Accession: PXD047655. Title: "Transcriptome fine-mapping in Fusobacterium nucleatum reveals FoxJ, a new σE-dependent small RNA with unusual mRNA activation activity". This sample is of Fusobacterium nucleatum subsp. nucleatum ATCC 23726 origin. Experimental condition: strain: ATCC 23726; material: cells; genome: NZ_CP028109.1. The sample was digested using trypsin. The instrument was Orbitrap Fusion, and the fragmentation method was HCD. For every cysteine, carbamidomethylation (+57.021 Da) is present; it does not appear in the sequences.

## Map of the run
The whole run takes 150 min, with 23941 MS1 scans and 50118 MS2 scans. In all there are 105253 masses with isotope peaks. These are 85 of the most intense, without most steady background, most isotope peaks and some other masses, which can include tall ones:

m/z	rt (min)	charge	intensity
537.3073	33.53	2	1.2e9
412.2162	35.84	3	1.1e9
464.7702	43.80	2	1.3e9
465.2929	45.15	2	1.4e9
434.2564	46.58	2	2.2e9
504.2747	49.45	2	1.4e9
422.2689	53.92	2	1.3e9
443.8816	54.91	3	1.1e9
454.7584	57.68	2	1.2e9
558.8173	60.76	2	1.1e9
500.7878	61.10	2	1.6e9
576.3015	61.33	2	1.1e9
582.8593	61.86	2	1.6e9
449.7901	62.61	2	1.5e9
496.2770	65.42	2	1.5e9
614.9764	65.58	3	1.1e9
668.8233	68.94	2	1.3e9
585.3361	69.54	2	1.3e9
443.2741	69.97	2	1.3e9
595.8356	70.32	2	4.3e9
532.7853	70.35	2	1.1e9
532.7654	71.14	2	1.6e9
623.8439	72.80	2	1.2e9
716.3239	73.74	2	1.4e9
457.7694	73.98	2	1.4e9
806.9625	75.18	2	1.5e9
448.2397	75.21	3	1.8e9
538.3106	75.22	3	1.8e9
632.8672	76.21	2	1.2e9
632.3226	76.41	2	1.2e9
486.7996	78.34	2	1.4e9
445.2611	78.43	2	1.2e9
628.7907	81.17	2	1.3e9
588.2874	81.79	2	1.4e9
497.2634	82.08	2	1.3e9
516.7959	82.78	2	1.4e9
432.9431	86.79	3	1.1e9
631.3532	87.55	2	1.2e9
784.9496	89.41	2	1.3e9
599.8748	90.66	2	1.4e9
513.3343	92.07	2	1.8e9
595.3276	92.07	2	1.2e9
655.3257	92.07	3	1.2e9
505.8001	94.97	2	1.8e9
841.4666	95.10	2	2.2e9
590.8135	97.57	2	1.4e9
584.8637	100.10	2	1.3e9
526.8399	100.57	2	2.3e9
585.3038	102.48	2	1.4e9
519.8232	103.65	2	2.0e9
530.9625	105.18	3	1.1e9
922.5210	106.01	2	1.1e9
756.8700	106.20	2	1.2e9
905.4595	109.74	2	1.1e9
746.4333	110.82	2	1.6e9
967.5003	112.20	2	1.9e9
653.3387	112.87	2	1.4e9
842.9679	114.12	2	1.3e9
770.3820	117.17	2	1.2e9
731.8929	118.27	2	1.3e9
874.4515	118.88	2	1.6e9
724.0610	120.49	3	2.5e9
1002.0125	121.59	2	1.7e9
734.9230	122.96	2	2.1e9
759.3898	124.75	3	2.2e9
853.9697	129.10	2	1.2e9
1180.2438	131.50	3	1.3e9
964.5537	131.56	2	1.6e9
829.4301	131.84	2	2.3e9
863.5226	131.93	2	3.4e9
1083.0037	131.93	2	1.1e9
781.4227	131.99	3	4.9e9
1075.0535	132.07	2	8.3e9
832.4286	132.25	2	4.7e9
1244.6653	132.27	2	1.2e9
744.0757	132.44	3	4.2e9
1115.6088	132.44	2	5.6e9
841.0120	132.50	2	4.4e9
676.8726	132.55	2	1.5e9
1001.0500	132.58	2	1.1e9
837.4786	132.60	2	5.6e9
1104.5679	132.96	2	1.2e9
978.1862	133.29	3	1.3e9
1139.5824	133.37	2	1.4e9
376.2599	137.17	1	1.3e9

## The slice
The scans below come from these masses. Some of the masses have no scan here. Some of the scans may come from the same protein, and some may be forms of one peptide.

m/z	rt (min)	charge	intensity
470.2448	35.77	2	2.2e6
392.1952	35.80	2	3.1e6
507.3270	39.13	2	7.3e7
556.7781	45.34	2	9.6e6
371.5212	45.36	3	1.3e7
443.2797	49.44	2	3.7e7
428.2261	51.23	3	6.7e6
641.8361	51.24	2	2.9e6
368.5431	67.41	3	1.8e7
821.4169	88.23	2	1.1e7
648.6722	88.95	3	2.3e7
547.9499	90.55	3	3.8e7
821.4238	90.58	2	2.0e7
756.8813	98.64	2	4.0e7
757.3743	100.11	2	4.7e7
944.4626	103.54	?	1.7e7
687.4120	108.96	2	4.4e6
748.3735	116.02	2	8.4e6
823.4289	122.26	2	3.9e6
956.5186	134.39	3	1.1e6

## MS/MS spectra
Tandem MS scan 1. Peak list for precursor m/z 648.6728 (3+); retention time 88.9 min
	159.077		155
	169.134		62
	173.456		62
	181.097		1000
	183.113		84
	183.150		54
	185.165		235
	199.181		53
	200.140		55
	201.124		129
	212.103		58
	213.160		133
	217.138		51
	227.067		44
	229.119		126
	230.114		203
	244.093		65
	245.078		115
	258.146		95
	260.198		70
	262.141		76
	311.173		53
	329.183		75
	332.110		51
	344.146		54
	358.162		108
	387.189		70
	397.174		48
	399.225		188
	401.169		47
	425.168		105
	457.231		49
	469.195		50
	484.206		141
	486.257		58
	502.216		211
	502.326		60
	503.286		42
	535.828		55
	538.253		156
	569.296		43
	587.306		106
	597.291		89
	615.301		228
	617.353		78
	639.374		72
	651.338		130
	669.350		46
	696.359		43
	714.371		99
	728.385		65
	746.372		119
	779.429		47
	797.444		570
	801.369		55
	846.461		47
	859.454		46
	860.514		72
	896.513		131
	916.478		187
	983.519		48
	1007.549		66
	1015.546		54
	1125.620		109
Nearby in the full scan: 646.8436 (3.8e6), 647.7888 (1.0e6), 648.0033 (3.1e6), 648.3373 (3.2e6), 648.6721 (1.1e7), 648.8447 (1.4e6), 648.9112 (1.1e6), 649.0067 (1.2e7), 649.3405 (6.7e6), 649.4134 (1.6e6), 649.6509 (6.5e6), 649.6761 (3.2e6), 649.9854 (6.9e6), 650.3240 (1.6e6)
Proposed peptide: VILMSTDQAHSLGDVLDK selected as M+2
Estimated confidence: 60%
Source protein: arsenite-transporting ATPase (arsA, D5REL5), if the peptide is right
Identified fragments:
	159.077		155 <?>
	169.134		62 <?>
	173.456		62 <?>
	181.097		1000 <?>
	183.113		84 <?>
	183.150		54 <?>
	185.165		235 <a2>
	199.181		53 <?>
	200.140		55 <?>
	201.124		129 <?>
	212.103		58 <?>
	213.160		133 <b2>
	217.138		51 <?>
	227.067		44 <?>
	229.119		126 <?>
	230.114		203 <?>
	244.093		65 <?>
	245.078		115 <?>
	258.146		95 <?>
	260.198		70 <?>
	262.141		76 <y2>
	311.173		53 <?>
	329.183		75 <?>
	332.110		51 <?>
	344.146		54 <?>
	358.162		108 <?>
	387.189		70 <?>
	397.174		48 <?>
	399.225		188 <?>
	401.169		47 <?>
	425.168		105 <?>
	457.231		49 <?>
	469.195		50 <?>
	484.206		141 <?>
	486.257		58 <?>
	502.216		211 <?>
	502.326		60 <?>
	503.286		42 <?>
	535.828		55 <?>
	538.253		156 <?>
	569.296		43 <?>
	587.306		106 <?>
	597.291		89 <?>
	615.301		228 <?>
	617.353		78 <?>
	639.374		72 <?>
	651.338		130 <?>
	669.350		46 <?>
	696.359		43 <?>
	714.371		99 <?>
	728.385		65 <?>
	746.372		119 <?>
	779.429		47 <?>
	797.444		570 <?>
	801.369		55 <?>
	846.461		47 <y8>
	859.454		46 <?>
	860.514		72 <?>
	896.513		131 <?>
	916.478		187 <?>
	983.519		48 <y9>
	1007.549		66 <?>
	1015.546		54 <?>
	1125.620		109 <?>

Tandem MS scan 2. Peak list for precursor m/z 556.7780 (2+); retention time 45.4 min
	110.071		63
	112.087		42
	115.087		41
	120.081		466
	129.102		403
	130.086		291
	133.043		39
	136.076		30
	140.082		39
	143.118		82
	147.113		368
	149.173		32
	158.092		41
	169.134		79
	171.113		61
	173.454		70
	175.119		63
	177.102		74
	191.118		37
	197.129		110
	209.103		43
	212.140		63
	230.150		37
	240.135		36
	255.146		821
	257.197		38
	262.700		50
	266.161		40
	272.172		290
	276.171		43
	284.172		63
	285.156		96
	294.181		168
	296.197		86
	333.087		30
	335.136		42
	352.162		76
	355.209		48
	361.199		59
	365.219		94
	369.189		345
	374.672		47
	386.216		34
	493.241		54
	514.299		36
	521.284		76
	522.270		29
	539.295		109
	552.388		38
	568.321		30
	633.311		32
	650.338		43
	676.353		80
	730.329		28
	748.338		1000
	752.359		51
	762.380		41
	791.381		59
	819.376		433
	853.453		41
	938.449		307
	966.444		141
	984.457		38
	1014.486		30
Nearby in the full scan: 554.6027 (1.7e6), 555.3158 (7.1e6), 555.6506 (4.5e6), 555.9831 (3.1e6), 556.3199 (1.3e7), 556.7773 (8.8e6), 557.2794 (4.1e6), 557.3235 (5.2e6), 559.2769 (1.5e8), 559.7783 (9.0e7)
Proposed peptide: GFRGASGDAFK
Estimated confidence: 99%
Source protein: Large ribosomal subunit protein bL20 (rplT, Q8RGH2)
Identified fragments:
	110.071		63 <?>
	112.087		42 <immonium R-NH3>
	115.087		41 <?>
	120.081		466 <immonium F>
	129.102		403 <y1-H2O>
	130.086		291 <y1-NH3>
	133.043		39 <?>
	136.076		30 <?>
	140.082		39 <?>
	143.118		82 <?>
	147.113		368 <y1>
	149.173		32 <?>
	158.092		41 <?>
	169.134		79 <?>
	171.113		61 <?>
	173.454		70 <?>
	175.119		63 <?>
	177.102		74 <a2>
	191.118		37 <?>
	197.129		110 <?>
	209.103		43 <?>
	212.140		63 <?>
	230.150		37 <?>
	240.135		36 <?>
	255.146		821 <?>
	257.197		38 <?>
	262.700		50 <?>
	266.161		40 <?>
	272.172		290 <?>
	276.171		43 <y2-H2O>
	284.172		63 <?>
	285.156		96 <?>
	294.181		168 <y2>
	296.197		86 <?>
	333.087		30 <?>
	335.136		42 <?>
	352.162		76 <?>
	355.209		48 <?>
	361.199		59 <b3>
	365.219		94 <y3>
	369.189		345 <?>
	374.672		47 <b8(2+)>
	386.216		34 <?>
	493.241		54 <?>
	514.299		36 <?>
	521.284		76 <?>
	522.270		29 <?>
	539.295		109 <?>
	552.388		38 <?>
	568.321		30 <?>
	633.311		32 <b7>
	650.338		43 <?>
	676.353		80 <?>
	730.329		28 <b8-H2O>
	748.338		1000 <b8>
	752.359		51 <y8>
	762.380		41 <?>
	791.381		59 <a9>
	819.376		433 <b9>
	853.453		41 <?>
	938.449		307 <a10>
	966.444		141 <b10>
	984.457		38 <?>
	1014.486		30 <?>
Likely also present: KKPVVVCGDLNVAHK, 3+, precursor 555.32. Ions: b2 257.197; y2 284.172; y3 355.209; b5 552.388; y5 568.321; y8 853.453

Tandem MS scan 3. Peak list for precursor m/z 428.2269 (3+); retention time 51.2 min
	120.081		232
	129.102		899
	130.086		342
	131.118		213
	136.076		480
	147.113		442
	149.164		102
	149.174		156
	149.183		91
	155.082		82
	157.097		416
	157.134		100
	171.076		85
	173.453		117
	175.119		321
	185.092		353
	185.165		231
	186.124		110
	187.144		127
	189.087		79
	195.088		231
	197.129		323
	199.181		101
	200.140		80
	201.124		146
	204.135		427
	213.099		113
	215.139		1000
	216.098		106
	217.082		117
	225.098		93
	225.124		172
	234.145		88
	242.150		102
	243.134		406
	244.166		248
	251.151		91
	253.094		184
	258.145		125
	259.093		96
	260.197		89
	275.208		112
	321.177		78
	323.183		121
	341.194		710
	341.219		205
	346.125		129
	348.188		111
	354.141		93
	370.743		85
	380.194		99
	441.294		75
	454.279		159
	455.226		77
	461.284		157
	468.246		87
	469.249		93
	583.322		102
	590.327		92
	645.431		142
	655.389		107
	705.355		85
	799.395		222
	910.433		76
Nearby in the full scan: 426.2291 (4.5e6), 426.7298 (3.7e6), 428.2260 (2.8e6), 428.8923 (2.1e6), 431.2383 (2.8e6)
Proposed peptide: LELQSEEIHGK
Estimated confidence: 99%
Source protein: arsenite-transporting ATPase (arsA, D5REL5)
Identified fragments:
	120.081		232 <?>
	129.102		899 <y1-H2O>
	130.086		342 <y1-NH3>
	131.118		213 <?>
	136.076		480 <?>
	147.113		442 <y1>
	149.164		102 <?>
	149.174		156 <?>
	149.183		91 <?>
	155.082		82 <?>
	157.097		416 <?>
	157.134		100 <?>
	171.076		85 <?>
	173.453		117 <?>
	175.119		321 <?>
	185.092		353 <?>
	185.165		231 <?>
	186.124		110 <y2-H2O>
	187.144		127 <?>
	189.087		79 <?>
	195.088		231 <?>
	197.129		323 <?>
	199.181		101 <?>
	200.140		80 <?>
	201.124		146 <?>
	204.135		427 <y2>
	213.099		113 <?>
	215.139		1000 <a2>
	216.098		106 <?>
	217.082		117 <?>
	225.098		93 <?>
	225.124		172 <b2-H2O>
	234.145		88 <?>
	242.150		102 <?>
	243.134		406 <b2>
	244.166		248 <?>
	251.151		91 <?>
	253.094		184 <?>
	258.145		125 <?>
	259.093		96 <?>
	260.197		89 <?>
	275.208		112 <?>
	321.177		78 <?>
	323.183		121 <y3-H2O>
	341.194		710 <y3>
	341.219		205 <?>
	346.125		129 <int SEE>
	348.188		111 <?>
	354.141		93 <?>
	370.743		85 <?>
	380.194		99 <int EIH>
	441.294		75 <?>
	454.279		159 <y4>
	455.226		77 <y8-H2O(2+)>
	461.284		157 <?>
	468.246		87 <?>
	469.249		93 <?>
	583.322		102 <y5>
	590.327		92 <?>
	645.431		142 <?>
	655.389		107 <?>
	705.355		85 <?>
	799.395		222 <y7>
	910.433		76 <y8-NH3>

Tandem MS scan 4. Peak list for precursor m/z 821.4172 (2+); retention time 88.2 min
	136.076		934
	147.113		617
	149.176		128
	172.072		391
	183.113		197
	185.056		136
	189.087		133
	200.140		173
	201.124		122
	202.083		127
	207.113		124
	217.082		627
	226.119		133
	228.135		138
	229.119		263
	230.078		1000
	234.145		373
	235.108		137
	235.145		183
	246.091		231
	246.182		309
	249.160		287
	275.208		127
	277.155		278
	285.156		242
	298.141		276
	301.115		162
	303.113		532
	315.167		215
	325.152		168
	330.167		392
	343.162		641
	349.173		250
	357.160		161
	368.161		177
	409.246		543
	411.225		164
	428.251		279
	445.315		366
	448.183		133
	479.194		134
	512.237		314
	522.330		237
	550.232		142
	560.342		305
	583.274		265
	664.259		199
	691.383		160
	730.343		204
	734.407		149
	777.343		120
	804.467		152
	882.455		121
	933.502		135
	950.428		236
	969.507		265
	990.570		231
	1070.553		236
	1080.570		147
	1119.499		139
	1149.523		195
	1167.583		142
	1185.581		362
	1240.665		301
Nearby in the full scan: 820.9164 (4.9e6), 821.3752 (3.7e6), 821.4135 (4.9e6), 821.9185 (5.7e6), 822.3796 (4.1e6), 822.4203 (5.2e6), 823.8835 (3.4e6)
Proposed peptide: MNGVSYSVLMN(+0.98)GLKK
Estimated confidence: 99%
Source protein: Large ribosomal subunit protein bL20 (rplT, Q8RGH2)
Identified fragments:
	136.076		934 <immonium Y>
	147.113		617 <y1>
	149.176		128 <?>
	172.072		391 <?>
	183.113		197 <?>
	185.056		136 <?>
	189.087		133 <?>
	200.140		173 <?>
	201.124		122 <?>
	202.083		127 <?>
	207.113		124 <?>
	217.082		627 <?>
	226.119		133 <?>
	228.135		138 <?>
	229.119		263 <?>
	230.078		1000 <?>
	234.145		373 <?>
	235.108		137 <?>
	235.145		183 <?>
	246.091		231 <b2>
	246.182		309 <?>
	249.160		287 <?>
	275.208		127 <y2>
	277.155		278 <?>
	285.156		242 <?>
	298.141		276 <?>
	301.115		162 <?>
	303.113		532 <b3>
	315.167		215 <?>
	325.152		168 <?>
	330.167		392 <?>
	343.162		641 <?>
	349.173		250 <?>
	357.160		161 <?>
	368.161		177 <?>
	409.246		543 <?>
	411.225		164 <?>
	428.251		279 <?>
	445.315		366 <y4>
	448.183		133 <?>
	479.194		134 <?>
	512.237		314 <?>
	522.330		237 <?>
	550.232		142 <?>
	560.342		305 <y5>
	583.274		265 <?>
	664.259		199 <?>
	691.383		160 <y6>
	730.343		204 <?>
	734.407		149 <?>
	777.343		120 <?>
	804.467		152 <y7>
	882.455		121 <?>
	933.502		135 <?>
	950.428		236 <?>
	969.507		265 <?>
	990.570		231 <y9>
	1070.553		236 <?>
	1080.570		147 <?>
	1119.499		139 <?>
	1149.523		195 <?>
	1167.583		142 <?>
	1185.581		362 <?>
	1240.665		301 <y11>

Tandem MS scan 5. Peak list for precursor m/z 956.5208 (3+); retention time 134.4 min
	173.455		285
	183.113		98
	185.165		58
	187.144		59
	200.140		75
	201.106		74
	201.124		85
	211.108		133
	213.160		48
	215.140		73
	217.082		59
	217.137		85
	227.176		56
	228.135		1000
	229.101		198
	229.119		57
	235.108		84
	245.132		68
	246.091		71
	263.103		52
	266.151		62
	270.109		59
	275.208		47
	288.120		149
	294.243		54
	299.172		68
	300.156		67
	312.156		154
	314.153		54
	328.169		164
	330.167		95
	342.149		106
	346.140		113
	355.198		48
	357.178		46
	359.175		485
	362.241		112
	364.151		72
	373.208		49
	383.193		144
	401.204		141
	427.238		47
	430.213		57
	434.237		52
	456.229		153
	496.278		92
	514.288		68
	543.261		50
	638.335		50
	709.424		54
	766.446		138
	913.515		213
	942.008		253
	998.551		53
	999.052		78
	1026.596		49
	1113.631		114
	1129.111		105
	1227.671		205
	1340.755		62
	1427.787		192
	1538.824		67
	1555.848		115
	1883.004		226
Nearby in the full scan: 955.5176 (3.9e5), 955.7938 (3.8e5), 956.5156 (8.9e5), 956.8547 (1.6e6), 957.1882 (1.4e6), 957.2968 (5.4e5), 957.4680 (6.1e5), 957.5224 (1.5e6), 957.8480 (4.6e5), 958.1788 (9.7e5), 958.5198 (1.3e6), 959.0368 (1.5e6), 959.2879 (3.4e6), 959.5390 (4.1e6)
Proposed peptide: LNMLADTILPMVQSINSIFGSFISKK
Estimated confidence: 99%
Source protein: arsenite-transporting ATPase (arsA, D5REL5)
Identified fragments:
	173.455		285 <?>
	183.113		98 <int SI-H2O>
	185.165		58 <?>
	187.144		59 <int TI-CO>
	200.140		75 <a2>
	201.106		74 <int PM-CO>
	201.124		85 <int SI>
	211.108		133 <b2-NH3>
	213.160		48 <?>
	215.140		73 <int TI>
	217.082		59 <int DT>
	217.137		85 <int ML-CO>
	227.176		56 <int IL>
	228.135		1000 <b2>
	229.101		198 <int PM>
	229.119		57 <?>
	235.108		84 <int SF>
	245.132		68 <int ML>
	246.091		71 <int NM>
	263.103		52 <?>
	266.151		62 <?>
	270.109		59 <int ADT-H2O>
	275.208		47 <y2>
	288.120		149 <int ADT>
	294.243		54 <?>
	299.172		68 <?>
	300.156		67 <int LAD>
	312.156		154 <int DTI-H2O>
	314.153		54 <?>
	328.169		164 <int PMV>
	330.167		95 <int DTI>
	342.149		106 <b3-NH3>
	346.140		113 <?>
	355.198		48 <?>
	357.178		46 <?>
	359.175		485 <b3>
	362.241		112 <y3>
	364.151		72 <?>
	373.208		49 <?>
	383.193		144 <?>
	401.204		141 <int LADT>
	427.238		47 <?>
	430.213		57 <int NMLA>
	434.237		52 <?>
	456.229		153 <int PMVQ>
	496.278		92 <?>
	514.288		68 <?>
	543.261		50 <int PMVQS>
	638.335		50 <?>
	709.424		54 <y6>
	766.446		138 <y7>
	913.515		213 <y8>
	942.008		253 <y17(2+)>
	998.551		53 <y18(2+)>
	999.052		78 <y18(2+) isotope>
	1026.596		49 <y9>
	1113.631		114 <y10>
	1129.111		105 <?>
	1227.671		205 <y11>
	1340.755		62 <y12>
	1427.787		192 <y13>
	1538.824		67 <y14-NH3>
	1555.848		115 <y14>
	1883.004		226 <y17>

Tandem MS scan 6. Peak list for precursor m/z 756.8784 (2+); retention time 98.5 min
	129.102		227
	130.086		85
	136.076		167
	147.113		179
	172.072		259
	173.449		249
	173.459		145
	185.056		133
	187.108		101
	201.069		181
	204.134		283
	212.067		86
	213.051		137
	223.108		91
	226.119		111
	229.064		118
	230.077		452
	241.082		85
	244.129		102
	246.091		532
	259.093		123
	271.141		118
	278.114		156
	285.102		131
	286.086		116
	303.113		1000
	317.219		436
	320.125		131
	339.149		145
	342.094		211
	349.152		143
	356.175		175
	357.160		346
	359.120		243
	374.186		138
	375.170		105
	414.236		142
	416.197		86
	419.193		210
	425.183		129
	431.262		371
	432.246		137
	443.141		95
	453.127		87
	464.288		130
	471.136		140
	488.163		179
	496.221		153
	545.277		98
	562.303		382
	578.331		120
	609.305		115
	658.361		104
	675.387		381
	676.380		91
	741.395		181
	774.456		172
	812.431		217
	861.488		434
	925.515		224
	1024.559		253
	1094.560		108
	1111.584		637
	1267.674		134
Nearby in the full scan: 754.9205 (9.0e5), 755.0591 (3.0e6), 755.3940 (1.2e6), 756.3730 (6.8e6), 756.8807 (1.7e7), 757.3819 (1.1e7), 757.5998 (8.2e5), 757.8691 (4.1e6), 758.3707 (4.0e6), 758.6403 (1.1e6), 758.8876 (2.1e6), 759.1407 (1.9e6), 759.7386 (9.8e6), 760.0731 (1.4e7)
Against scan 4, the neutral mass is about 129.08 Da lighter. Recurring here: scan 4's b2, b3 and y1. Moved by the same mass: scan 4's y5 to 431.262 (y4 here), y6 to 562.303 (y5 here), y7 to 675.387 (y6 here), y9 to 861.488 (y8 here), y11 to 1111.584 (y10 here).
Proposed peptide: MNGVSYSVLMNGLK
Estimated confidence: 99%
Source protein: Large ribosomal subunit protein bL20 (rplT, Q8RGH2)
Identified fragments:
	129.102		227 <y1-H2O>
	130.086		85 <y1-NH3>
	136.076		167 <immonium Y>
	147.113		179 <y1>
	172.072		259 <int NG>
	173.449		249 <?>
	173.459		145 <?>
	185.056		133 <?>
	187.108		101 <int VS>
	201.069		181 <?>
	204.134		283 <?>
	212.067		86 <?>
	213.051		137 <?>
	223.108		91 <?>
	226.119		111 <int GVS-H2O>
	229.064		118 <b2-NH3>
	230.077		452 <?>
	241.082		85 <?>
	244.129		102 <int GVS>
	246.091		532 <b2>
	259.093		123 <?>
	271.141		118 <int NGV>
	278.114		156 <?>
	285.102		131 <b3-H2O>
	286.086		116 <b3-NH3>
	303.113		1000 <b3>
	317.219		436 <y3>
	320.125		131 <?>
	339.149		145 <?>
	342.094		211 <?>
	349.152		143 <?>
	356.175		175 <?>
	357.160		346 <?>
	359.120		243 <?>
	374.186		138 <?>
	375.170		105 <?>
	414.236		142 <y4-NH3>
	416.197		86 <int LMNG>
	419.193		210 <?>
	425.183		129 <?>
	431.262		371 <y4>
	432.246		137 <?>
	443.141		95 <?>
	453.127		87 <?>
	464.288		130 <?>
	471.136		140 <?>
	488.163		179 <?>
	496.221		153 <?>
	545.277		98 <y5-NH3>
	562.303		382 <y5>
	578.331		120 <?>
	609.305		115 <?>
	658.361		104 <y6-NH3>
	675.387		381 <y6>
	676.380		91 <?>
	741.395		181 <?>
	774.456		172 <y7>
	812.431		217 <?>
	861.488		434 <y8>
	925.515		224 <?>
	1024.559		253 <y9>
	1094.560		108 <y10-NH3>
	1111.584		637 <y10>
	1267.674		134 <y12>
Likely also present: DNEEVLAYNFIGK, 2+, precursor 756.38. Ions: y2 204.134; b2 230.077; b3 359.120; y4 464.288; b4 488.163; y5 578.331; y6 741.395; y7 812.431; y8 925.515

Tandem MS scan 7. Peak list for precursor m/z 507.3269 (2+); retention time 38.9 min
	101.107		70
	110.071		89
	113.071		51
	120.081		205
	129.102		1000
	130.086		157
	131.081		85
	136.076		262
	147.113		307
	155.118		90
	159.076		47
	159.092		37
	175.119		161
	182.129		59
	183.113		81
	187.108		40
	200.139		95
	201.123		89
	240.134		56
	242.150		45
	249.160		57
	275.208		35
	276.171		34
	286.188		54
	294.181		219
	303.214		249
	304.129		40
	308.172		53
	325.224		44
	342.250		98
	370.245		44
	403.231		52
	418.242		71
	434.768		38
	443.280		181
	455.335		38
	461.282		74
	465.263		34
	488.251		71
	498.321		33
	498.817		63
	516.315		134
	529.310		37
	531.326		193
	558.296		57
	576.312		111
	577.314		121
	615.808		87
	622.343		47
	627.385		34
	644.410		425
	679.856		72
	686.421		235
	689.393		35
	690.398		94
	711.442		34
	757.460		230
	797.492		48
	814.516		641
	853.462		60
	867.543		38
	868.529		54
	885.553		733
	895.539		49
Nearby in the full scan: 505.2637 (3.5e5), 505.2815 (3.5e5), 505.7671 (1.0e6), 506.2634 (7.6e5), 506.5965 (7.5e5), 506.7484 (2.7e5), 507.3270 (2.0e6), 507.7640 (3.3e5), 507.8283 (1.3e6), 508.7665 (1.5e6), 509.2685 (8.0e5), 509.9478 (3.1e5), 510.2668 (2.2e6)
Proposed peptide: KAGILLDRK
Estimated confidence: 99%
Source protein: Large ribosomal subunit protein bL20 (rplT, Q8RGH2)
Identified fragments:
	101.107		70 <a1>
	110.071		89 <?>
	113.071		51 <?>
	120.081		205 <?>
	129.102		1000 <y1-H2O>
	130.086		157 <y1-NH3>
	131.081		85 <?>
	136.076		262 <?>
	147.113		307 <y1>
	155.118		90 <?>
	159.076		47 <?>
	159.092		37 <?>
	175.119		161 <?>
	182.129		59 <b2-H2O>
	183.113		81 <b2-NH3>
	187.108		40 <?>
	200.139		95 <b2>
	201.123		89 <?>
	240.134		56 <b3-NH3>
	242.150		45 <int AGI>
	249.160		57 <?>
	275.208		35 <?>
	276.171		34 <?>
	286.188		54 <y2-NH3>
	294.181		219 <?>
	303.214		249 <y2>
	304.129		40 <?>
	308.172		53 <?>
	325.224		44 <?>
	342.250		98 <a4>
	370.245		44 <b4>
	403.231		52 <?>
	418.242		71 <y3>
	434.768		38 <y8-NH3(2+)>
	443.280		181 <y8(2+)>
	455.335		38 <?>
	461.282		74 <?>
	465.263		34 <?>
	488.251		71 <?>
	498.321		33 <precursor-H2O(2+)>
	498.817		63 <precursor-NH3(2+)>
	516.315		134 <?>
	529.310		37 <?>
	531.326		193 <y4>
	558.296		57 <?>
	576.312		111 <?>
	577.314		121 <?>
	615.808		87 <?>
	622.343		47 <?>
	627.385		34 <y5-NH3>
	644.410		425 <y5>
	679.856		72 <?>
	686.421		235 <?>
	689.393		35 <?>
	690.398		94 <?>
	711.442		34 <b7>
	757.460		230 <?>
	797.492		48 <y7-NH3>
	814.516		641 <y7>
	853.462		60 <?>
	867.543		38 <b8>
	868.529		54 <y8-NH3>
	885.553		733 <y8>
	895.539		49 <?>

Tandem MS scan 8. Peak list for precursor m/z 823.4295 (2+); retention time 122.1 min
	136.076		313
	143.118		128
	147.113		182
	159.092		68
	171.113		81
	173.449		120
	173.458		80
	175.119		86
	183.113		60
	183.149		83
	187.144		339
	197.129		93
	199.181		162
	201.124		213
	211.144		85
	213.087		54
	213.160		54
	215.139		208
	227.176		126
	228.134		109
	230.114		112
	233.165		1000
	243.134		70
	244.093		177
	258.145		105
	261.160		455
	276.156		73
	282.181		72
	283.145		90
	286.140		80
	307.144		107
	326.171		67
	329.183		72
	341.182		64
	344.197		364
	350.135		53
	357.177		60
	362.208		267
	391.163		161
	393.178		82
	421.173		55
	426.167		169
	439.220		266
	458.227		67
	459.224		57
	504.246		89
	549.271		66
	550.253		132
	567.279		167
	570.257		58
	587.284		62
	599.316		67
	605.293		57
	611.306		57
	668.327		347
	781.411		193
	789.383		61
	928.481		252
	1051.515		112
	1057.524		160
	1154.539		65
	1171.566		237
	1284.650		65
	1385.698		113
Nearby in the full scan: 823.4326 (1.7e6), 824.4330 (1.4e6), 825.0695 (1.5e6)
Proposed peptide: FITLNEFLTQYEK
Estimated confidence: 99%
Source protein: Uncharacterized protein (HMPREF0397_1600, D5REG5)
Identified fragments:
	136.076		313 <immonium Y>
	143.118		128 <?>
	147.113		182 <y1>
	159.092		68 <?>
	171.113		81 <?>
	173.449		120 <?>
	173.458		80 <?>
	175.119		86 <?>
	183.113		60 <?>
	183.149		83 <?>
	187.144		339 <int IT-CO>
	197.129		93 <int IT-H2O>
	199.181		162 <?>
	201.124		213 <?>
	211.144		85 <?>
	213.087		54 <?>
	213.160		54 <?>
	215.139		208 <int IT>
	227.176		126 <?>
	228.134		109 <int LN>
	230.114		112 <int TQ>
	233.165		1000 <a2>
	243.134		70 <?>
	244.093		177 <int NE>
	258.145		105 <y2-H2O>
	261.160		455 <b2>
	276.156		73 <y2>
	282.181		72 <?>
	283.145		90 <?>
	286.140		80 <?>
	307.144		107 <?>
	326.171		67 <?>
	329.183		72 <int TLN>
	341.182		64 <?>
	344.197		364 <b3-H2O>
	350.135		53 <?>
	357.177		60 <int LNE>
	362.208		267 <b3>
	391.163		161 <int NEF>
	393.178		82 <int TQY>
	421.173		55 <int QYE>
	426.167		169 <?>
	439.220		266 <y3>
	458.227		67 <int TLNE>
	459.224		57 <?>
	504.246		89 <int LNEF>
	549.271		66 <y4-H2O>
	550.253		132 <y4-NH3>
	567.279		167 <y4>
	570.257		58 <?>
	587.284		62 <?>
	599.316		67 <?>
	605.293		57 <?>
	611.306		57 <?>
	668.327		347 <y5>
	781.411		193 <y6>
	789.383		61 <?>
	928.481		252 <y7>
	1051.515		112 <?>
	1057.524		160 <y8>
	1154.539		65 <y9-NH3>
	1171.566		237 <y9>
	1284.650		65 <y10>
	1385.698		113 <y11>

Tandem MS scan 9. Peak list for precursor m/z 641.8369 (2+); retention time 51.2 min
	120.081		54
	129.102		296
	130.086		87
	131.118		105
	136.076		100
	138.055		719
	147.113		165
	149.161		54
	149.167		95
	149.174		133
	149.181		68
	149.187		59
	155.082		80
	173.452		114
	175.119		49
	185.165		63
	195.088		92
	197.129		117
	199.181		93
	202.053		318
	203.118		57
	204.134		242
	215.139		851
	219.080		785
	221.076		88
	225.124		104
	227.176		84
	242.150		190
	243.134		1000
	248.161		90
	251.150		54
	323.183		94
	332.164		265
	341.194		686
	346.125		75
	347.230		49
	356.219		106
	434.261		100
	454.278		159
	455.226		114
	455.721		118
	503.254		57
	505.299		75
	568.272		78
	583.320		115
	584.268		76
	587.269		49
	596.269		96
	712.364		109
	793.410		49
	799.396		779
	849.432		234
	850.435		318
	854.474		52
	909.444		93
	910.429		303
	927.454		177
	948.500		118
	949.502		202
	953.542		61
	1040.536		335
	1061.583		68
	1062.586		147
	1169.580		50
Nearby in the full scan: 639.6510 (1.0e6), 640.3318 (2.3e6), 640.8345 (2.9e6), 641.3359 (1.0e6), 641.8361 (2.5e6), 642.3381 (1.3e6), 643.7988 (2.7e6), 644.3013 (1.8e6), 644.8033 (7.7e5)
The same neutral mass as scan 3, in a different charge state and at about the same time. Shared peaks include scan 3's b2, y1, y2, y3, y4, y5 and y7.
Proposed peptide: LELQSEEIHGK
Estimated confidence: 99%
Source protein: arsenite-transporting ATPase (arsA, D5REL5)
Identified fragments:
	120.081		54 <?>
	129.102		296 <y1-H2O>
	130.086		87 <y1-NH3>
	131.118		105 <?>
	136.076		100 <?>
	138.055		719 <?>
	147.113		165 <y1>
	149.161		54 <?>
	149.167		95 <?>
	149.174		133 <?>
	149.181		68 <?>
	149.187		59 <?>
	155.082		80 <?>
	173.452		114 <?>
	175.119		49 <?>
	185.165		63 <?>
	195.088		92 <int HG>
	197.129		117 <?>
	199.181		93 <?>
	202.053		318 <?>
	203.118		57 <?>
	204.134		242 <y2>
	215.139		851 <a2>
	219.080		785 <?>
	221.076		88 <?>
	225.124		104 <b2-H2O>
	227.176		84 <?>
	242.150		190 <int LQ>
	243.134		1000 <b2>
	248.161		90 <?>
	251.150		54 <int IH>
	323.183		94 <y3-H2O>
	332.164		265 <?>
	341.194		686 <y3>
	346.125		75 <int SEE>
	347.230		49 <?>
	356.219		106 <b3>
	434.261		100 <?>
	454.278		159 <y4>
	455.226		114 <y8-H2O(2+)>
	455.721		118 <y8-NH3(2+)>
	503.254		57 <?>
	505.299		75 <?>
	568.272		78 <?>
	583.320		115 <y5>
	584.268		76 <?>
	587.269		49 <?>
	596.269		96 <?>
	712.364		109 <y6>
	793.410		49 <?>
	799.396		779 <y7>
	849.432		234 <?>
	850.435		318 <?>
	854.474		52 <?>
	909.444		93 <y8-H2O>
	910.429		303 <y8-NH3>
	927.454		177 <y8>
	948.500		118 <?>
	949.502		202 <?>
	953.542		61 <?>
	1040.536		335 <y9>
	1061.583		68 <?>
	1062.586		147 <?>
	1169.580		50 <y10>
Likely also present: AM(+15.99)IVGGTEASVTK, 2+, precursor 640.33. Ions: b2 219.080; y2 248.161; b3 332.164; y3 347.230; y4 434.261; y5 505.299; y9 849.432; y10 948.500; y11 1061.583

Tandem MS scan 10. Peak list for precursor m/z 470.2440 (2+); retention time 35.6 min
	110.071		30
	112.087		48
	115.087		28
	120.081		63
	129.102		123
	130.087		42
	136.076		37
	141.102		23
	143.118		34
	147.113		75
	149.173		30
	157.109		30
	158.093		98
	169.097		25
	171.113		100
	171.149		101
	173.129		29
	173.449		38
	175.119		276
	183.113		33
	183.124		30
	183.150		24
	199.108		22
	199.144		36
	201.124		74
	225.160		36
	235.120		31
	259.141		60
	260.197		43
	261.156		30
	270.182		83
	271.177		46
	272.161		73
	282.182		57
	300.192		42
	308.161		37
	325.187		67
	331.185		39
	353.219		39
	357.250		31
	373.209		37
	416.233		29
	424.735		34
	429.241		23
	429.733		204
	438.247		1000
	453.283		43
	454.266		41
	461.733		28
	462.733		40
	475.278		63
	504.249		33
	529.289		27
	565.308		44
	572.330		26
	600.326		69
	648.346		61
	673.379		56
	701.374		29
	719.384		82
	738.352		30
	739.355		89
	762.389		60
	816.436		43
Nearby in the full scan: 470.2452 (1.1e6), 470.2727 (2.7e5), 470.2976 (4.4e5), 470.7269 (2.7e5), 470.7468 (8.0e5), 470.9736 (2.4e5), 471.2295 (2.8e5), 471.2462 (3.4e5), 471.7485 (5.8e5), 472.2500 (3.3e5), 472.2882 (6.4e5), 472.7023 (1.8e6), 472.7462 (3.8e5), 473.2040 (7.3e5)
Proposed peptide: RAM(+15.99)AFATR
Estimated confidence: 90%
Source protein: Large ribosomal subunit protein bL20 (rplT, Q8RGH2)
Identified fragments:
	110.071		30 <?>
	112.087		48 <immonium R-NH3>
	115.087		28 <?>
	120.081		63 <immonium F>
	129.102		123 <?>
	130.087		42 <?>
	136.076		37 <?>
	141.102		23 <?>
	143.118		34 <?>
	147.113		75 <?>
	149.173		30 <?>
	157.109		30 <y1-H2O>
	158.093		98 <y1-NH3>
	169.097		25 <?>
	171.113		100 <?>
	171.149		101 <?>
	173.129		29 <?>
	173.449		38 <?>
	175.119		276 <y1>
	183.113		33 <?>
	183.124		30 <?>
	183.150		24 <?>
	199.108		22 <?>
	199.144		36 <?>
	201.124		74 <?>
	225.160		36 <?>
	235.120		31 <?>
	259.141		60 <y2-NH3>
	260.197		43 <?>
	261.156		30 <?>
	270.182		83 <?>
	271.177		46 <?>
	272.161		73 <?>
	282.182		57 <?>
	300.192		42 <?>
	308.161		37 <?>
	325.187		67 <?>
	331.185		39 <?>
	353.219		39 <?>
	357.250		31 <?>
	373.209		37 <?>
	416.233		29 <?>
	424.735		34 <?>
	429.241		23 <?>
	429.733		204 <?>
	438.247		1000 <precursor-CH4SO(2+)>
	453.283		43 <?>
	454.266		41 <?>
	461.733		28 <precursor-NH3(2+)>
	462.733		40 <?>
	475.278		63 <?>
	504.249		33 <?>
	529.289		27 <b5-CH4SO>
	565.308		44 <y5>
	572.330		26 <?>
	600.326		69 <b6-CH4SO>
	648.346		61 <y6-CH4SO>
	673.379		56 <?>
	701.374		29 <b7-CH4SO>
	719.384		82 <y7-CH4SO>
	738.352		30 <?>
	739.355		89 <?>
	762.389		60 <?>
	816.436		43 <?>

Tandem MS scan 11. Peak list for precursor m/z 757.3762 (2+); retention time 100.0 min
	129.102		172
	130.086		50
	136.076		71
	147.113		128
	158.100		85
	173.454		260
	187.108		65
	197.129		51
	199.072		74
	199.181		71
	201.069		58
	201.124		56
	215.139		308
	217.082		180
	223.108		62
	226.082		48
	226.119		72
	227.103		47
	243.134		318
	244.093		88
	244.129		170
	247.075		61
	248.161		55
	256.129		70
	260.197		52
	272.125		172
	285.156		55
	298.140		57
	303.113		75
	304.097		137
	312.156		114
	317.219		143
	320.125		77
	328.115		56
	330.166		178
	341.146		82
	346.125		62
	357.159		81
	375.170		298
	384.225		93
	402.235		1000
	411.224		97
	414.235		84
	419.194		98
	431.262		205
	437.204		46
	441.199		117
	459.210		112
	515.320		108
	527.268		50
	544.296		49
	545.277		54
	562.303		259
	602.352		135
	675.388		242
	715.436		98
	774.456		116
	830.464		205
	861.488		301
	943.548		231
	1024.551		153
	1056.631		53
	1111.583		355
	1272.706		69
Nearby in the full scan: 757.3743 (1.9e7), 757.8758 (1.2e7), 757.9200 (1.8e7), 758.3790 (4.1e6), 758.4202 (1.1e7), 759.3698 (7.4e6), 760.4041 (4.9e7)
Relative to scan 6, this peptide measures about 1.00 Da heavier. The peaks in common include scan 6's y3, y4, y5, y6, y7, y8, y9 and y10.
Proposed peptide: MN(+0.98)GVSYSVLMNGLK
Estimated confidence: 98%
Source protein: Large ribosomal subunit protein bL20 (rplT, Q8RGH2)
Identified fragments:
	129.102		172 <y1-H2O>
	130.086		50 <y1-NH3>
	136.076		71 <immonium Y>
	147.113		128 <y1>
	158.100		85 <?>
	173.454		260 <?>
	187.108		65 <?>
	197.129		51 <?>
	199.072		74 <?>
	199.181		71 <?>
	201.069		58 <?>
	201.124		56 <?>
	215.139		308 <?>
	217.082		180 <?>
	223.108		62 <?>
	226.082		48 <?>
	226.119		72 <int GVS-H2O>
	227.103		47 <?>
	243.134		318 <?>
	244.093		88 <?>
	244.129		170 <int GVS>
	247.075		61 <b2>
	248.161		55 <?>
	256.129		70 <?>
	260.197		52 <y2>
	272.125		172 <int N(+0.98)GV>
	285.156		55 <int NGL>
	298.140		57 <?>
	303.113		75 <int MNG>
	304.097		137 <b3>
	312.156		114 <?>
	317.219		143 <y3>
	320.125		77 <?>
	328.115		56 <?>
	330.166		178 <?>
	341.146		82 <?>
	346.125		62 <?>
	357.159		81 <?>
	375.170		298 <?>
	384.225		93 <?>
	402.235		1000 <?>
	411.224		97 <?>
	414.235		84 <y4-NH3>
	419.194		98 <?>
	431.262		205 <y4>
	437.204		46 <int VSYS>
	441.199		117 <?>
	459.210		112 <?>
	515.320		108 <?>
	527.268		50 <?>
	544.296		49 <?>
	545.277		54 <y5-NH3>
	562.303		259 <y5>
	602.352		135 <?>
	675.388		242 <y6>
	715.436		98 <?>
	774.456		116 <y7>
	830.464		205 <?>
	861.488		301 <y8>
	943.548		231 <?>
	1024.551		153 <y9>
	1056.631		53 <?>
	1111.583		355 <y10>
	1272.706		69 <?>

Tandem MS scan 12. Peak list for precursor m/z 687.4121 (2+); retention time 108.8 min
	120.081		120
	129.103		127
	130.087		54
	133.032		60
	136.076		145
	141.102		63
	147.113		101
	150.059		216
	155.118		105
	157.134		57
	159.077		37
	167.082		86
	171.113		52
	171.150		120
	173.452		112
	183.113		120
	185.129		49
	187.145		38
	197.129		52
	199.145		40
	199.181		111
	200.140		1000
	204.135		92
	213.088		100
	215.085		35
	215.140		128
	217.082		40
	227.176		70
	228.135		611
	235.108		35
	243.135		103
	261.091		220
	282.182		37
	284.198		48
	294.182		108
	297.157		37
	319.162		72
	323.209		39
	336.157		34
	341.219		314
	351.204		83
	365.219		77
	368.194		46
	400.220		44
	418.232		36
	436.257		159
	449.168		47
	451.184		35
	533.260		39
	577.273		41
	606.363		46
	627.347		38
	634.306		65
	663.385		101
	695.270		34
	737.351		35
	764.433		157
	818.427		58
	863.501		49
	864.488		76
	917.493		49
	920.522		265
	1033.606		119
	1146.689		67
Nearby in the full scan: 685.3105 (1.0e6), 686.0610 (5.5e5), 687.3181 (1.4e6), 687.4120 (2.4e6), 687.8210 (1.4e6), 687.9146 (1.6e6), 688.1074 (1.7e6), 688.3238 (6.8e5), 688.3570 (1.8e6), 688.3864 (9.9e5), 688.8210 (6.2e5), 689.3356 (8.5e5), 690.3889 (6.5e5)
Proposed peptide: NILLGVTGGIAAFK
Estimated confidence: 99%
Source protein: Coenzyme A biosynthesis bifunctional protein CoaBC (coaBC, D5RBN0)
Identified fragments:
	120.081		120 <immonium F>
	129.103		127 <y1-H2O>
	130.087		54 <y1-NH3>
	133.032		60 <?>
	136.076		145 <?>
	141.102		63 <?>
	147.113		101 <y1>
	150.059		216 <?>
	155.118		105 <?>
	157.134		57 <int IA-CO>
	159.077		37 <int TG>
	167.082		86 <?>
	171.113		52 <int LG>
	171.150		120 <?>
	173.452		112 <?>
	183.113		120 <?>
	185.129		49 <int IA>
	187.145		38 <?>
	197.129		52 <?>
	199.145		40 <?>
	199.181		111 <int IL-CO>
	200.140		1000 <a2>
	204.135		92 <?>
	213.088		100 <?>
	215.085		35 <?>
	215.140		128 <?>
	217.082		40 <?>
	227.176		70 <int IL>
	228.135		611 <b2>
	235.108		35 <?>
	243.135		103 <?>
	261.091		220 <?>
	282.182		37 <?>
	284.198		48 <int LLG>
	294.182		108 <y2>
	297.157		37 <?>
	319.162		72 <?>
	323.209		39 <b3-H2O>
	336.157		34 <?>
	341.219		314 <b3>
	351.204		83 <?>
	365.219		77 <y3>
	368.194		46 <?>
	400.220		44 <?>
	418.232		36 <?>
	436.257		159 <y4>
	449.168		47 <?>
	451.184		35 <?>
	533.260		39 <?>
	577.273		41 <?>
	606.363		46 <y6>
	627.347		38 <?>
	634.306		65 <?>
	663.385		101 <y7>
	695.270		34 <?>
	737.351		35 <?>
	764.433		157 <y8>
	818.427		58 <?>
	863.501		49 <y9>
	864.488		76 <?>
	917.493		49 <?>
	920.522		265 <y10>
	1033.606		119 <y11>
	1146.689		67 <y12>

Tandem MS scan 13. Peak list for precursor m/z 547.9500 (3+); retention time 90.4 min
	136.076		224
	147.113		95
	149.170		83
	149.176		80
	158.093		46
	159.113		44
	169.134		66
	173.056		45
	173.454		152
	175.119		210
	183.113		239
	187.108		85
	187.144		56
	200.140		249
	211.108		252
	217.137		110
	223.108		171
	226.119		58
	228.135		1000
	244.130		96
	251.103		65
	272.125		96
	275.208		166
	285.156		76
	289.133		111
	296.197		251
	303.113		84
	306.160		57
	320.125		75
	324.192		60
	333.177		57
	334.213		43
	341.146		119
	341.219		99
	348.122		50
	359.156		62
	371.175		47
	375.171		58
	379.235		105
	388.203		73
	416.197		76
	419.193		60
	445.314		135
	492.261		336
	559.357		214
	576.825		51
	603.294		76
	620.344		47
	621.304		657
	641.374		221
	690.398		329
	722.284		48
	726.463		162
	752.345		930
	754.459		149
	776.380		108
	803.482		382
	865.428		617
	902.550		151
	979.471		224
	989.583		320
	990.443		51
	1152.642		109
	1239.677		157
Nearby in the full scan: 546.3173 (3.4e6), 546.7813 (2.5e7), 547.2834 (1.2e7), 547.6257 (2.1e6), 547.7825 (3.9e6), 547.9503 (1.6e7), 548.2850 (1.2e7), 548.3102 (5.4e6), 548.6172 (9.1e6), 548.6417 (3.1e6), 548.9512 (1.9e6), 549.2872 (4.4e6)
The same neutral mass as scan 4, at another charge, but 2 min later. A modification may sit on another residue here, which would move the fragments between the two sites. Recurring here: scan 4's y1, y2 and y4.
Proposed peptide: MN(+0.98)GVSYSVLMNGLKK
Estimated confidence: 90%
Source protein: Large ribosomal subunit protein bL20 (rplT, Q8RGH2)
Identified fragments:
	136.076		224 <immonium Y>
	147.113		95 <y1>
	149.170		83 <?>
	149.176		80 <?>
	158.093		46 <?>
	159.113		44 <?>
	169.134		66 <?>
	173.056		45 <?>
	173.454		152 <?>
	175.119		210 <?>
	183.113		239 <?>
	187.108		85 <?>
	187.144		56 <?>
	200.140		249 <?>
	211.108		252 <?>
	217.137		110 <?>
	223.108		171 <?>
	226.119		58 <int GVS-H2O>
	228.135		1000 <?>
	244.130		96 <int GVS>
	251.103		65 <?>
	272.125		96 <int N(+0.98)GV>
	275.208		166 <y2>
	285.156		76 <int NGL>
	289.133		111 <?>
	296.197		251 <?>
	303.113		84 <int MNG>
	306.160		57 <?>
	320.125		75 <?>
	324.192		60 <?>
	333.177		57 <?>
	334.213		43 <?>
	341.146		119 <?>
	341.219		99 <?>
	348.122		50 <?>
	359.156		62 <int N(+0.98)GVS>
	371.175		47 <?>
	375.171		58 <?>
	379.235		105 <?>
	388.203		73 <?>
	416.197		76 <int LMNG>
	419.193		60 <?>
	445.314		135 <y4>
	492.261		336 <?>
	559.357		214 <y5>
	576.825		51 <y10(2+)>
	603.294		76 <?>
	620.344		47 <y11(2+)>
	621.304		657 <?>
	641.374		221 <?>
	690.398		329 <y6>
	722.284		48 <b7-H2O>
	726.463		162 <?>
	752.345		930 <?>
	754.459		149 <?>
	776.380		108 <?>
	803.482		382 <y7>
	865.428		617 <?>
	902.550		151 <y8>
	979.471		224 <?>
	989.583		320 <y9>
	990.443		51 <?>
	1152.642		109 <y10>
	1239.677		157 <y11>

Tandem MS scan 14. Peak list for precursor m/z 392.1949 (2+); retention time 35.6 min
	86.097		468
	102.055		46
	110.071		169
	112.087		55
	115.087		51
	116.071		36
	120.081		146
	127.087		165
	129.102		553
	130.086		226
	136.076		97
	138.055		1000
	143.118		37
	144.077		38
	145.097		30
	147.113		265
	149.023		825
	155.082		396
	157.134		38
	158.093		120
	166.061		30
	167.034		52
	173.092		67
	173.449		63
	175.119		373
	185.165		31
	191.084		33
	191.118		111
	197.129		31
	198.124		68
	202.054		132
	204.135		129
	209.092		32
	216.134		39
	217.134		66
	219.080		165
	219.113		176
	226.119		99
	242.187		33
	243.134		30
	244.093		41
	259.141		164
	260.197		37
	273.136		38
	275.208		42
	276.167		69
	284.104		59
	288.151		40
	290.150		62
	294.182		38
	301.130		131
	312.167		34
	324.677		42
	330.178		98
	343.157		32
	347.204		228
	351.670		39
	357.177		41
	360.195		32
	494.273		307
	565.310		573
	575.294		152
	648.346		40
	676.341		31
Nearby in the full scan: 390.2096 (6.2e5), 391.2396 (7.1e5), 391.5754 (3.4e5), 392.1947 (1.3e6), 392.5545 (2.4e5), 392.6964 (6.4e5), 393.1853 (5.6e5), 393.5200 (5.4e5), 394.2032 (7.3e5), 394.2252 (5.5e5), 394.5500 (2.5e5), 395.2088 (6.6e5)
Proposed peptide: AM(+15.99)AFATR
Estimated confidence: 99%
Source protein: Large ribosomal subunit protein bL20 (rplT, Q8RGH2)
Identified fragments:
	86.097		468 <?>
	102.055		46 <?>
	110.071		169 <?>
	112.087		55 <immonium R-NH3>
	115.087		51 <?>
	116.071		36 <?>
	120.081		146 <immonium F>
	127.087		165 <?>
	129.102		553 <?>
	130.086		226 <?>
	136.076		97 <?>
	138.055		1000 <?>
	143.118		37 <?>
	144.077		38 <?>
	145.097		30 <?>
	147.113		265 <?>
	149.023		825 <?>
	155.082		396 <b2-CH4SO>
	157.134		38 <?>
	158.093		120 <y1-NH3>
	166.061		30 <?>
	167.034		52 <?>
	173.092		67 <?>
	173.449		63 <?>
	175.119		373 <y1>
	185.165		31 <?>
	191.084		33 <a2>
	191.118		111 <?>
	197.129		31 <?>
	198.124		68 <?>
	202.054		132 <?>
	204.135		129 <?>
	209.092		32 <?>
	216.134		39 <?>
	217.134		66 <?>
	219.080		165 <b2>
	219.113		176 <?>
	226.119		99 <b3-CH4SO>
	242.187		33 <?>
	243.134		30 <?>
	244.093		41 <?>
	259.141		164 <y2-NH3>
	260.197		37 <?>
	273.136		38 <?>
	275.208		42 <?>
	276.167		69 <y2>
	284.104		59 <?>
	288.151		40 <?>
	290.150		62 <int AFA>
	294.182		38 <?>
	301.130		131 <?>
	312.167		34 <?>
	324.677		42 <?>
	330.178		98 <y3-NH3>
	343.157		32 <?>
	347.204		228 <y3>
	351.670		39 <?>
	357.177		41 <?>
	360.195		32 <precursor-CH4SO(2+)>
	494.273		307 <y4>
	565.310		573 <y5>
	575.294		152 <?>
	648.346		40 <y6-CH4SO>
	676.341		31 <?>

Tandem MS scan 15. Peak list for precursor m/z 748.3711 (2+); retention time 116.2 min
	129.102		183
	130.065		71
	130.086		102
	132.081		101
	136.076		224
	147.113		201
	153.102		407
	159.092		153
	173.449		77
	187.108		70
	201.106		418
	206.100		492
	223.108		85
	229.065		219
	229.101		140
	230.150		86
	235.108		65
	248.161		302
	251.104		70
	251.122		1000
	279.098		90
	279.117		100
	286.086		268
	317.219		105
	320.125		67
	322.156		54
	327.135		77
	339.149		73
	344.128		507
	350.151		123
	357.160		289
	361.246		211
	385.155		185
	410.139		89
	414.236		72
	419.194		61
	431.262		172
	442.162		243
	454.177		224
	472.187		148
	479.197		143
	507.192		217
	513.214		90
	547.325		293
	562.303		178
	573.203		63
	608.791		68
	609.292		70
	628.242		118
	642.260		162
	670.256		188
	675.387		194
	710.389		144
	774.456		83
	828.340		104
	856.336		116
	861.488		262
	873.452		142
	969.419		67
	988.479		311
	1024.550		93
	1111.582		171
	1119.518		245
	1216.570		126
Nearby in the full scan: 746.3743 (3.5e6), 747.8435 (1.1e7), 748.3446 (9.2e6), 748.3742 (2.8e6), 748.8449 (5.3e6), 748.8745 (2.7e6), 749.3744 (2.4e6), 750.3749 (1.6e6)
Relative to scan 6, the neutral mass is about 17.01 Da lighter. Shared peaks include that scan's y3, y4, y5, y6, y7, y8, y9 and y10.
Proposed peptide: MN(-17.03)GVSYSVLMNGLK
Estimated confidence: 75%
Source protein: Large ribosomal subunit protein bL20 (rplT, Q8RGH2), if the peptide is right
Identified fragments:
	129.102		183 <y1-H2O>
	130.065		71 <?>
	130.086		102 <y1-NH3>
	132.081		101 <?>
	136.076		224 <immonium Y>
	147.113		201 <y1>
	153.102		407 <?>
	159.092		153 <?>
	173.449		77 <?>
	187.108		70 <?>
	201.106		418 <?>
	206.100		492 <?>
	223.108		85 <?>
	229.065		219 <b2>
	229.101		140 <?>
	230.150		86 <?>
	235.108		65 <?>
	248.161		302 <?>
	251.104		70 <?>
	251.122		1000 <?>
	279.098		90 <?>
	279.117		100 <?>
	286.086		268 <b3>
	317.219		105 <y3>
	320.125		67 <?>
	322.156		54 <?>
	327.135		77 <?>
	339.149		73 <?>
	344.128		507 <?>
	350.151		123 <?>
	357.160		289 <a4>
	361.246		211 <?>
	385.155		185 <b4>
	410.139		89 <?>
	414.236		72 <y4-NH3>
	419.194		61 <?>
	431.262		172 <y4>
	442.162		243 <?>
	454.177		224 <b5-H2O>
	472.187		148 <b5>
	479.197		143 <?>
	507.192		217 <?>
	513.214		90 <?>
	547.325		293 <?>
	562.303		178 <y5>
	573.203		63 <?>
	608.791		68 <?>
	609.292		70 <?>
	628.242		118 <?>
	642.260		162 <?>
	670.256		188 <?>
	675.387		194 <y6>
	710.389		144 <?>
	774.456		83 <y7>
	828.340		104 <?>
	856.336		116 <?>
	861.488		262 <y8>
	873.452		142 <?>
	969.419		67 <?>
	988.479		311 <?>
	1024.550		93 <y9>
	1111.582		171 <y10>
	1119.518		245 <?>
	1216.570		126 <?>

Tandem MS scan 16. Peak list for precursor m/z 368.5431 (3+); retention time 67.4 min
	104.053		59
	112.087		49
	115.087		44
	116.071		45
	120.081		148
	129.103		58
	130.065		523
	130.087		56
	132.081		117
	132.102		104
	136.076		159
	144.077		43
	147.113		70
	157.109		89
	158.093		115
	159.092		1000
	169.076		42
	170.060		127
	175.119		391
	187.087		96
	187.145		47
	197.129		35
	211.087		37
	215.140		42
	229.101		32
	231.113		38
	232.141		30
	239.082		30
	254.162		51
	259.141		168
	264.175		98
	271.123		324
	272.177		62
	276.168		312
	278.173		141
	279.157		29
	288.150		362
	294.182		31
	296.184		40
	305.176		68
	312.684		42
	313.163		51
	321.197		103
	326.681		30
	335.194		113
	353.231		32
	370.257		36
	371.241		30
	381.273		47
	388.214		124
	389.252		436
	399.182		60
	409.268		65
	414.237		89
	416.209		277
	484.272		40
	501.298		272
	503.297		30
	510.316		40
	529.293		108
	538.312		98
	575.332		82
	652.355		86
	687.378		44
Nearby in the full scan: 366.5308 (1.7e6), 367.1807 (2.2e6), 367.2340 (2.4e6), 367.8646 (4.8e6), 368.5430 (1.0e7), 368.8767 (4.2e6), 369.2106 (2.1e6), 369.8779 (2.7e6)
Proposed peptide: MRQLWITR
Estimated confidence: 99%
Source protein: Large ribosomal subunit protein bL20 (rplT, Q8RGH2)
Identified fragments:
	104.053		59 <immonium M>
	112.087		49 <immonium R-NH3>
	115.087		44 <?>
	116.071		45 <?>
	120.081		148 <?>
	129.103		58 <?>
	130.065		523 <?>
	130.087		56 <?>
	132.081		117 <?>
	132.102		104 <?>
	136.076		159 <?>
	144.077		43 <?>
	147.113		70 <?>
	157.109		89 <y1-H2O>
	158.093		115 <y1-NH3>
	159.092		1000 <immonium W>
	169.076		42 <?>
	170.060		127 <?>
	175.119		391 <y1>
	187.087		96 <?>
	187.145		47 <int IT-CO>
	197.129		35 <int IT-H2O>
	211.087		37 <?>
	215.140		42 <int IT>
	229.101		32 <?>
	231.113		38 <?>
	232.141		30 <?>
	239.082		30 <?>
	254.162		51 <?>
	259.141		168 <y2-NH3>
	264.175		98 <?>
	271.123		324 <b2-NH3>
	272.177		62 <?>
	276.168		312 <y2>
	278.173		141 <?>
	279.157		29 <?>
	288.150		362 <b2>
	294.182		31 <?>
	296.184		40 <?>
	305.176		68 <?>
	312.684		42 <?>
	313.163		51 <?>
	321.197		103 <?>
	326.681		30 <?>
	335.194		113 <?>
	353.231		32 <?>
	370.257		36 <?>
	371.241		30 <y3-H2O>
	381.273		47 <?>
	388.214		124 <a3>
	389.252		436 <y3>
	399.182		60 <b3-NH3>
	409.268		65 <?>
	414.237		89 <?>
	416.209		277 <b3>
	484.272		40 <?>
	501.298		272 <a4>
	503.297		30 <?>
	510.316		40 <?>
	529.293		108 <b4>
	538.312		98 <?>
	575.332		82 <y4>
	652.355		86 <?>
	687.378		44 <?>

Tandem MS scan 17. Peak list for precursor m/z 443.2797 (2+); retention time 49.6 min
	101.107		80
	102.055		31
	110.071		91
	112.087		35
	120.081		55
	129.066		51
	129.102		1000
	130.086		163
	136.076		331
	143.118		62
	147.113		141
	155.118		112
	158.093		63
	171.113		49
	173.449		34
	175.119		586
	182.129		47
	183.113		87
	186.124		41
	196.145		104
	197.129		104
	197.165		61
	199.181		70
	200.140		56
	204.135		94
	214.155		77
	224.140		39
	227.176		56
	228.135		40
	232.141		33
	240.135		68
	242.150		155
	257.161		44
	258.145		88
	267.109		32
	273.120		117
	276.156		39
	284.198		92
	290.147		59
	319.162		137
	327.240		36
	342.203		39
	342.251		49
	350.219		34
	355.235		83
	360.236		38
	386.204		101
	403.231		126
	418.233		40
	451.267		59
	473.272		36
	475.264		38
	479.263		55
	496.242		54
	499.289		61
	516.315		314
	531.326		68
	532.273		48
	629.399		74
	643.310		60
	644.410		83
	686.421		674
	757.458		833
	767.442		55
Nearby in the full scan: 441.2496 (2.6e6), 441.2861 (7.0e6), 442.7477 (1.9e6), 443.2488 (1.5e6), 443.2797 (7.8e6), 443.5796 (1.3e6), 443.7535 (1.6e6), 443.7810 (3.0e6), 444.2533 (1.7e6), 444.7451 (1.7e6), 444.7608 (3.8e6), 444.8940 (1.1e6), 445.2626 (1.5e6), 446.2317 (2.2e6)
Compared with scan 7, the neutral mass is about 128.09 Da lighter. The peaks in common include scan 7's b2. Shifted by that mass: scan 7's y2 to 175.119 (y1 here), y3 to 290.147 (y2 here), y4 to 403.231 (y3 here), y5 to 516.315 (y4 here), y7 to 686.421 (y6 here).
Proposed peptide: KAGILLDR
Estimated confidence: 99%
Source protein: Large ribosomal subunit protein bL20 (rplT, Q8RGH2)
Identified fragments:
	101.107		80 <a1>
	102.055		31 <?>
	110.071		91 <?>
	112.087		35 <immonium R-NH3>
	120.081		55 <?>
	129.066		51 <int AG>
	129.102		1000 <?>
	130.086		163 <?>
	136.076		331 <?>
	143.118		62 <int GI-CO>
	147.113		141 <?>
	155.118		112 <?>
	158.093		63 <y1-NH3>
	171.113		49 <int GI>
	173.449		34 <?>
	175.119		586 <y1>
	182.129		47 <b2-H2O>
	183.113		87 <b2-NH3>
	186.124		41 <?>
	196.145		104 <?>
	197.129		104 <?>
	197.165		61 <?>
	199.181		70 <int IL-CO>
	200.140		56 <b2>
	204.135		94 <?>
	214.155		77 <?>
	224.140		39 <?>
	227.176		56 <int IL>
	228.135		40 <?>
	232.141		33 <?>
	240.135		68 <b3-NH3>
	242.150		155 <?>
	257.161		44 <b3>
	258.145		88 <?>
	267.109		32 <?>
	273.120		117 <y2-NH3>
	276.156		39 <?>
	284.198		92 <int GIL>
	290.147		59 <y2>
	319.162		137 <?>
	327.240		36 <?>
	342.203		39 <int LLD>
	342.251		49 <?>
	350.219		34 <?>
	355.235		83 <?>
	360.236		38 <?>
	386.204		101 <y3-NH3>
	403.231		126 <y3>
	418.233		40 <?>
	451.267		59 <?>
	473.272		36 <?>
	475.264		38 <?>
	479.263		55 <?>
	496.242		54 <?>
	499.289		61 <y4-NH3>
	516.315		314 <y4>
	531.326		68 <?>
	532.273		48 <?>
	629.399		74 <y5>
	643.310		60 <?>
	644.410		83 <?>
	686.421		674 <y6>
	757.458		833 <y7>
	767.442		55 <?>
Likely also present: QIINVDGK, 2+, precursor 443.75. Ions: y1 147.113; y2 204.135; b2 242.150; y3 319.162; b3 355.235; y4 418.233; y5 532.273

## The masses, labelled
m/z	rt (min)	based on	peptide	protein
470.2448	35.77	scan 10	RAM(+15.99)AFATR	rplT
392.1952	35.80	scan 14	AM(+15.99)AFATR	rplT
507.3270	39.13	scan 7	KAGILLDRK	rplT
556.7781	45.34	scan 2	GFRGASGDAFK	rplT
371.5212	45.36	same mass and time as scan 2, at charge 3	GFRGASGDAFK	rplT
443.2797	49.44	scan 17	KAGILLDR	rplT
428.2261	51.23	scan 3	LELQSEEIHGK	arsA
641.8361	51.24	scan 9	LELQSEEIHGK	arsA
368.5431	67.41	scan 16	MRQLWITR	rplT
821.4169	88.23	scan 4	MNGVSYSVLMN(+0.98)GLKK	rplT
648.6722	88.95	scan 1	VILMSTDQAHSLGDVLDK selected as M+2 (uncertain)	arsA, if the peptide is right
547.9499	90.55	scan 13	MN(+0.98)GVSYSVLMNGLKK	rplT
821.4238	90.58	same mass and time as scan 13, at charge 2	MN(+0.98)GVSYSVLMNGLKK	rplT
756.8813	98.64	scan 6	MNGVSYSVLMNGLK	rplT
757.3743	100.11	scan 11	MN(+0.98)GVSYSVLMNGLK	rplT
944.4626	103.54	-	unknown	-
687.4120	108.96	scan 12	NILLGVTGGIAAFK	coaBC
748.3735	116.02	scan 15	MN(-17.03)GVSYSVLMNGLK (uncertain)	rplT, if the peptide is right
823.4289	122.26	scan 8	FITLNEFLTQYEK	Uncharacterized protein (D5REG5)
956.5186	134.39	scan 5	LNMLADTILPMVQSINSIFGSFISKK	arsA

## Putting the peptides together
- Scans 2, 4, 6, 7, 10, 11, 13, 14, 16 and 17: 8 peptides of Large ribosomal subunit protein bL20 (rplT, Q8RGH2). These scans cover residues 22-32, 40-47, 56-63 and 70-92 of its 116 residues. Scan 15 may belong here too.
- Scans 3, 5 and 9: 2 peptides of arsenite-transporting ATPase (arsA, D5REL5). These scans cover residues 148-173 and 281-291 of its 388 residues. Scan 1 may belong here too.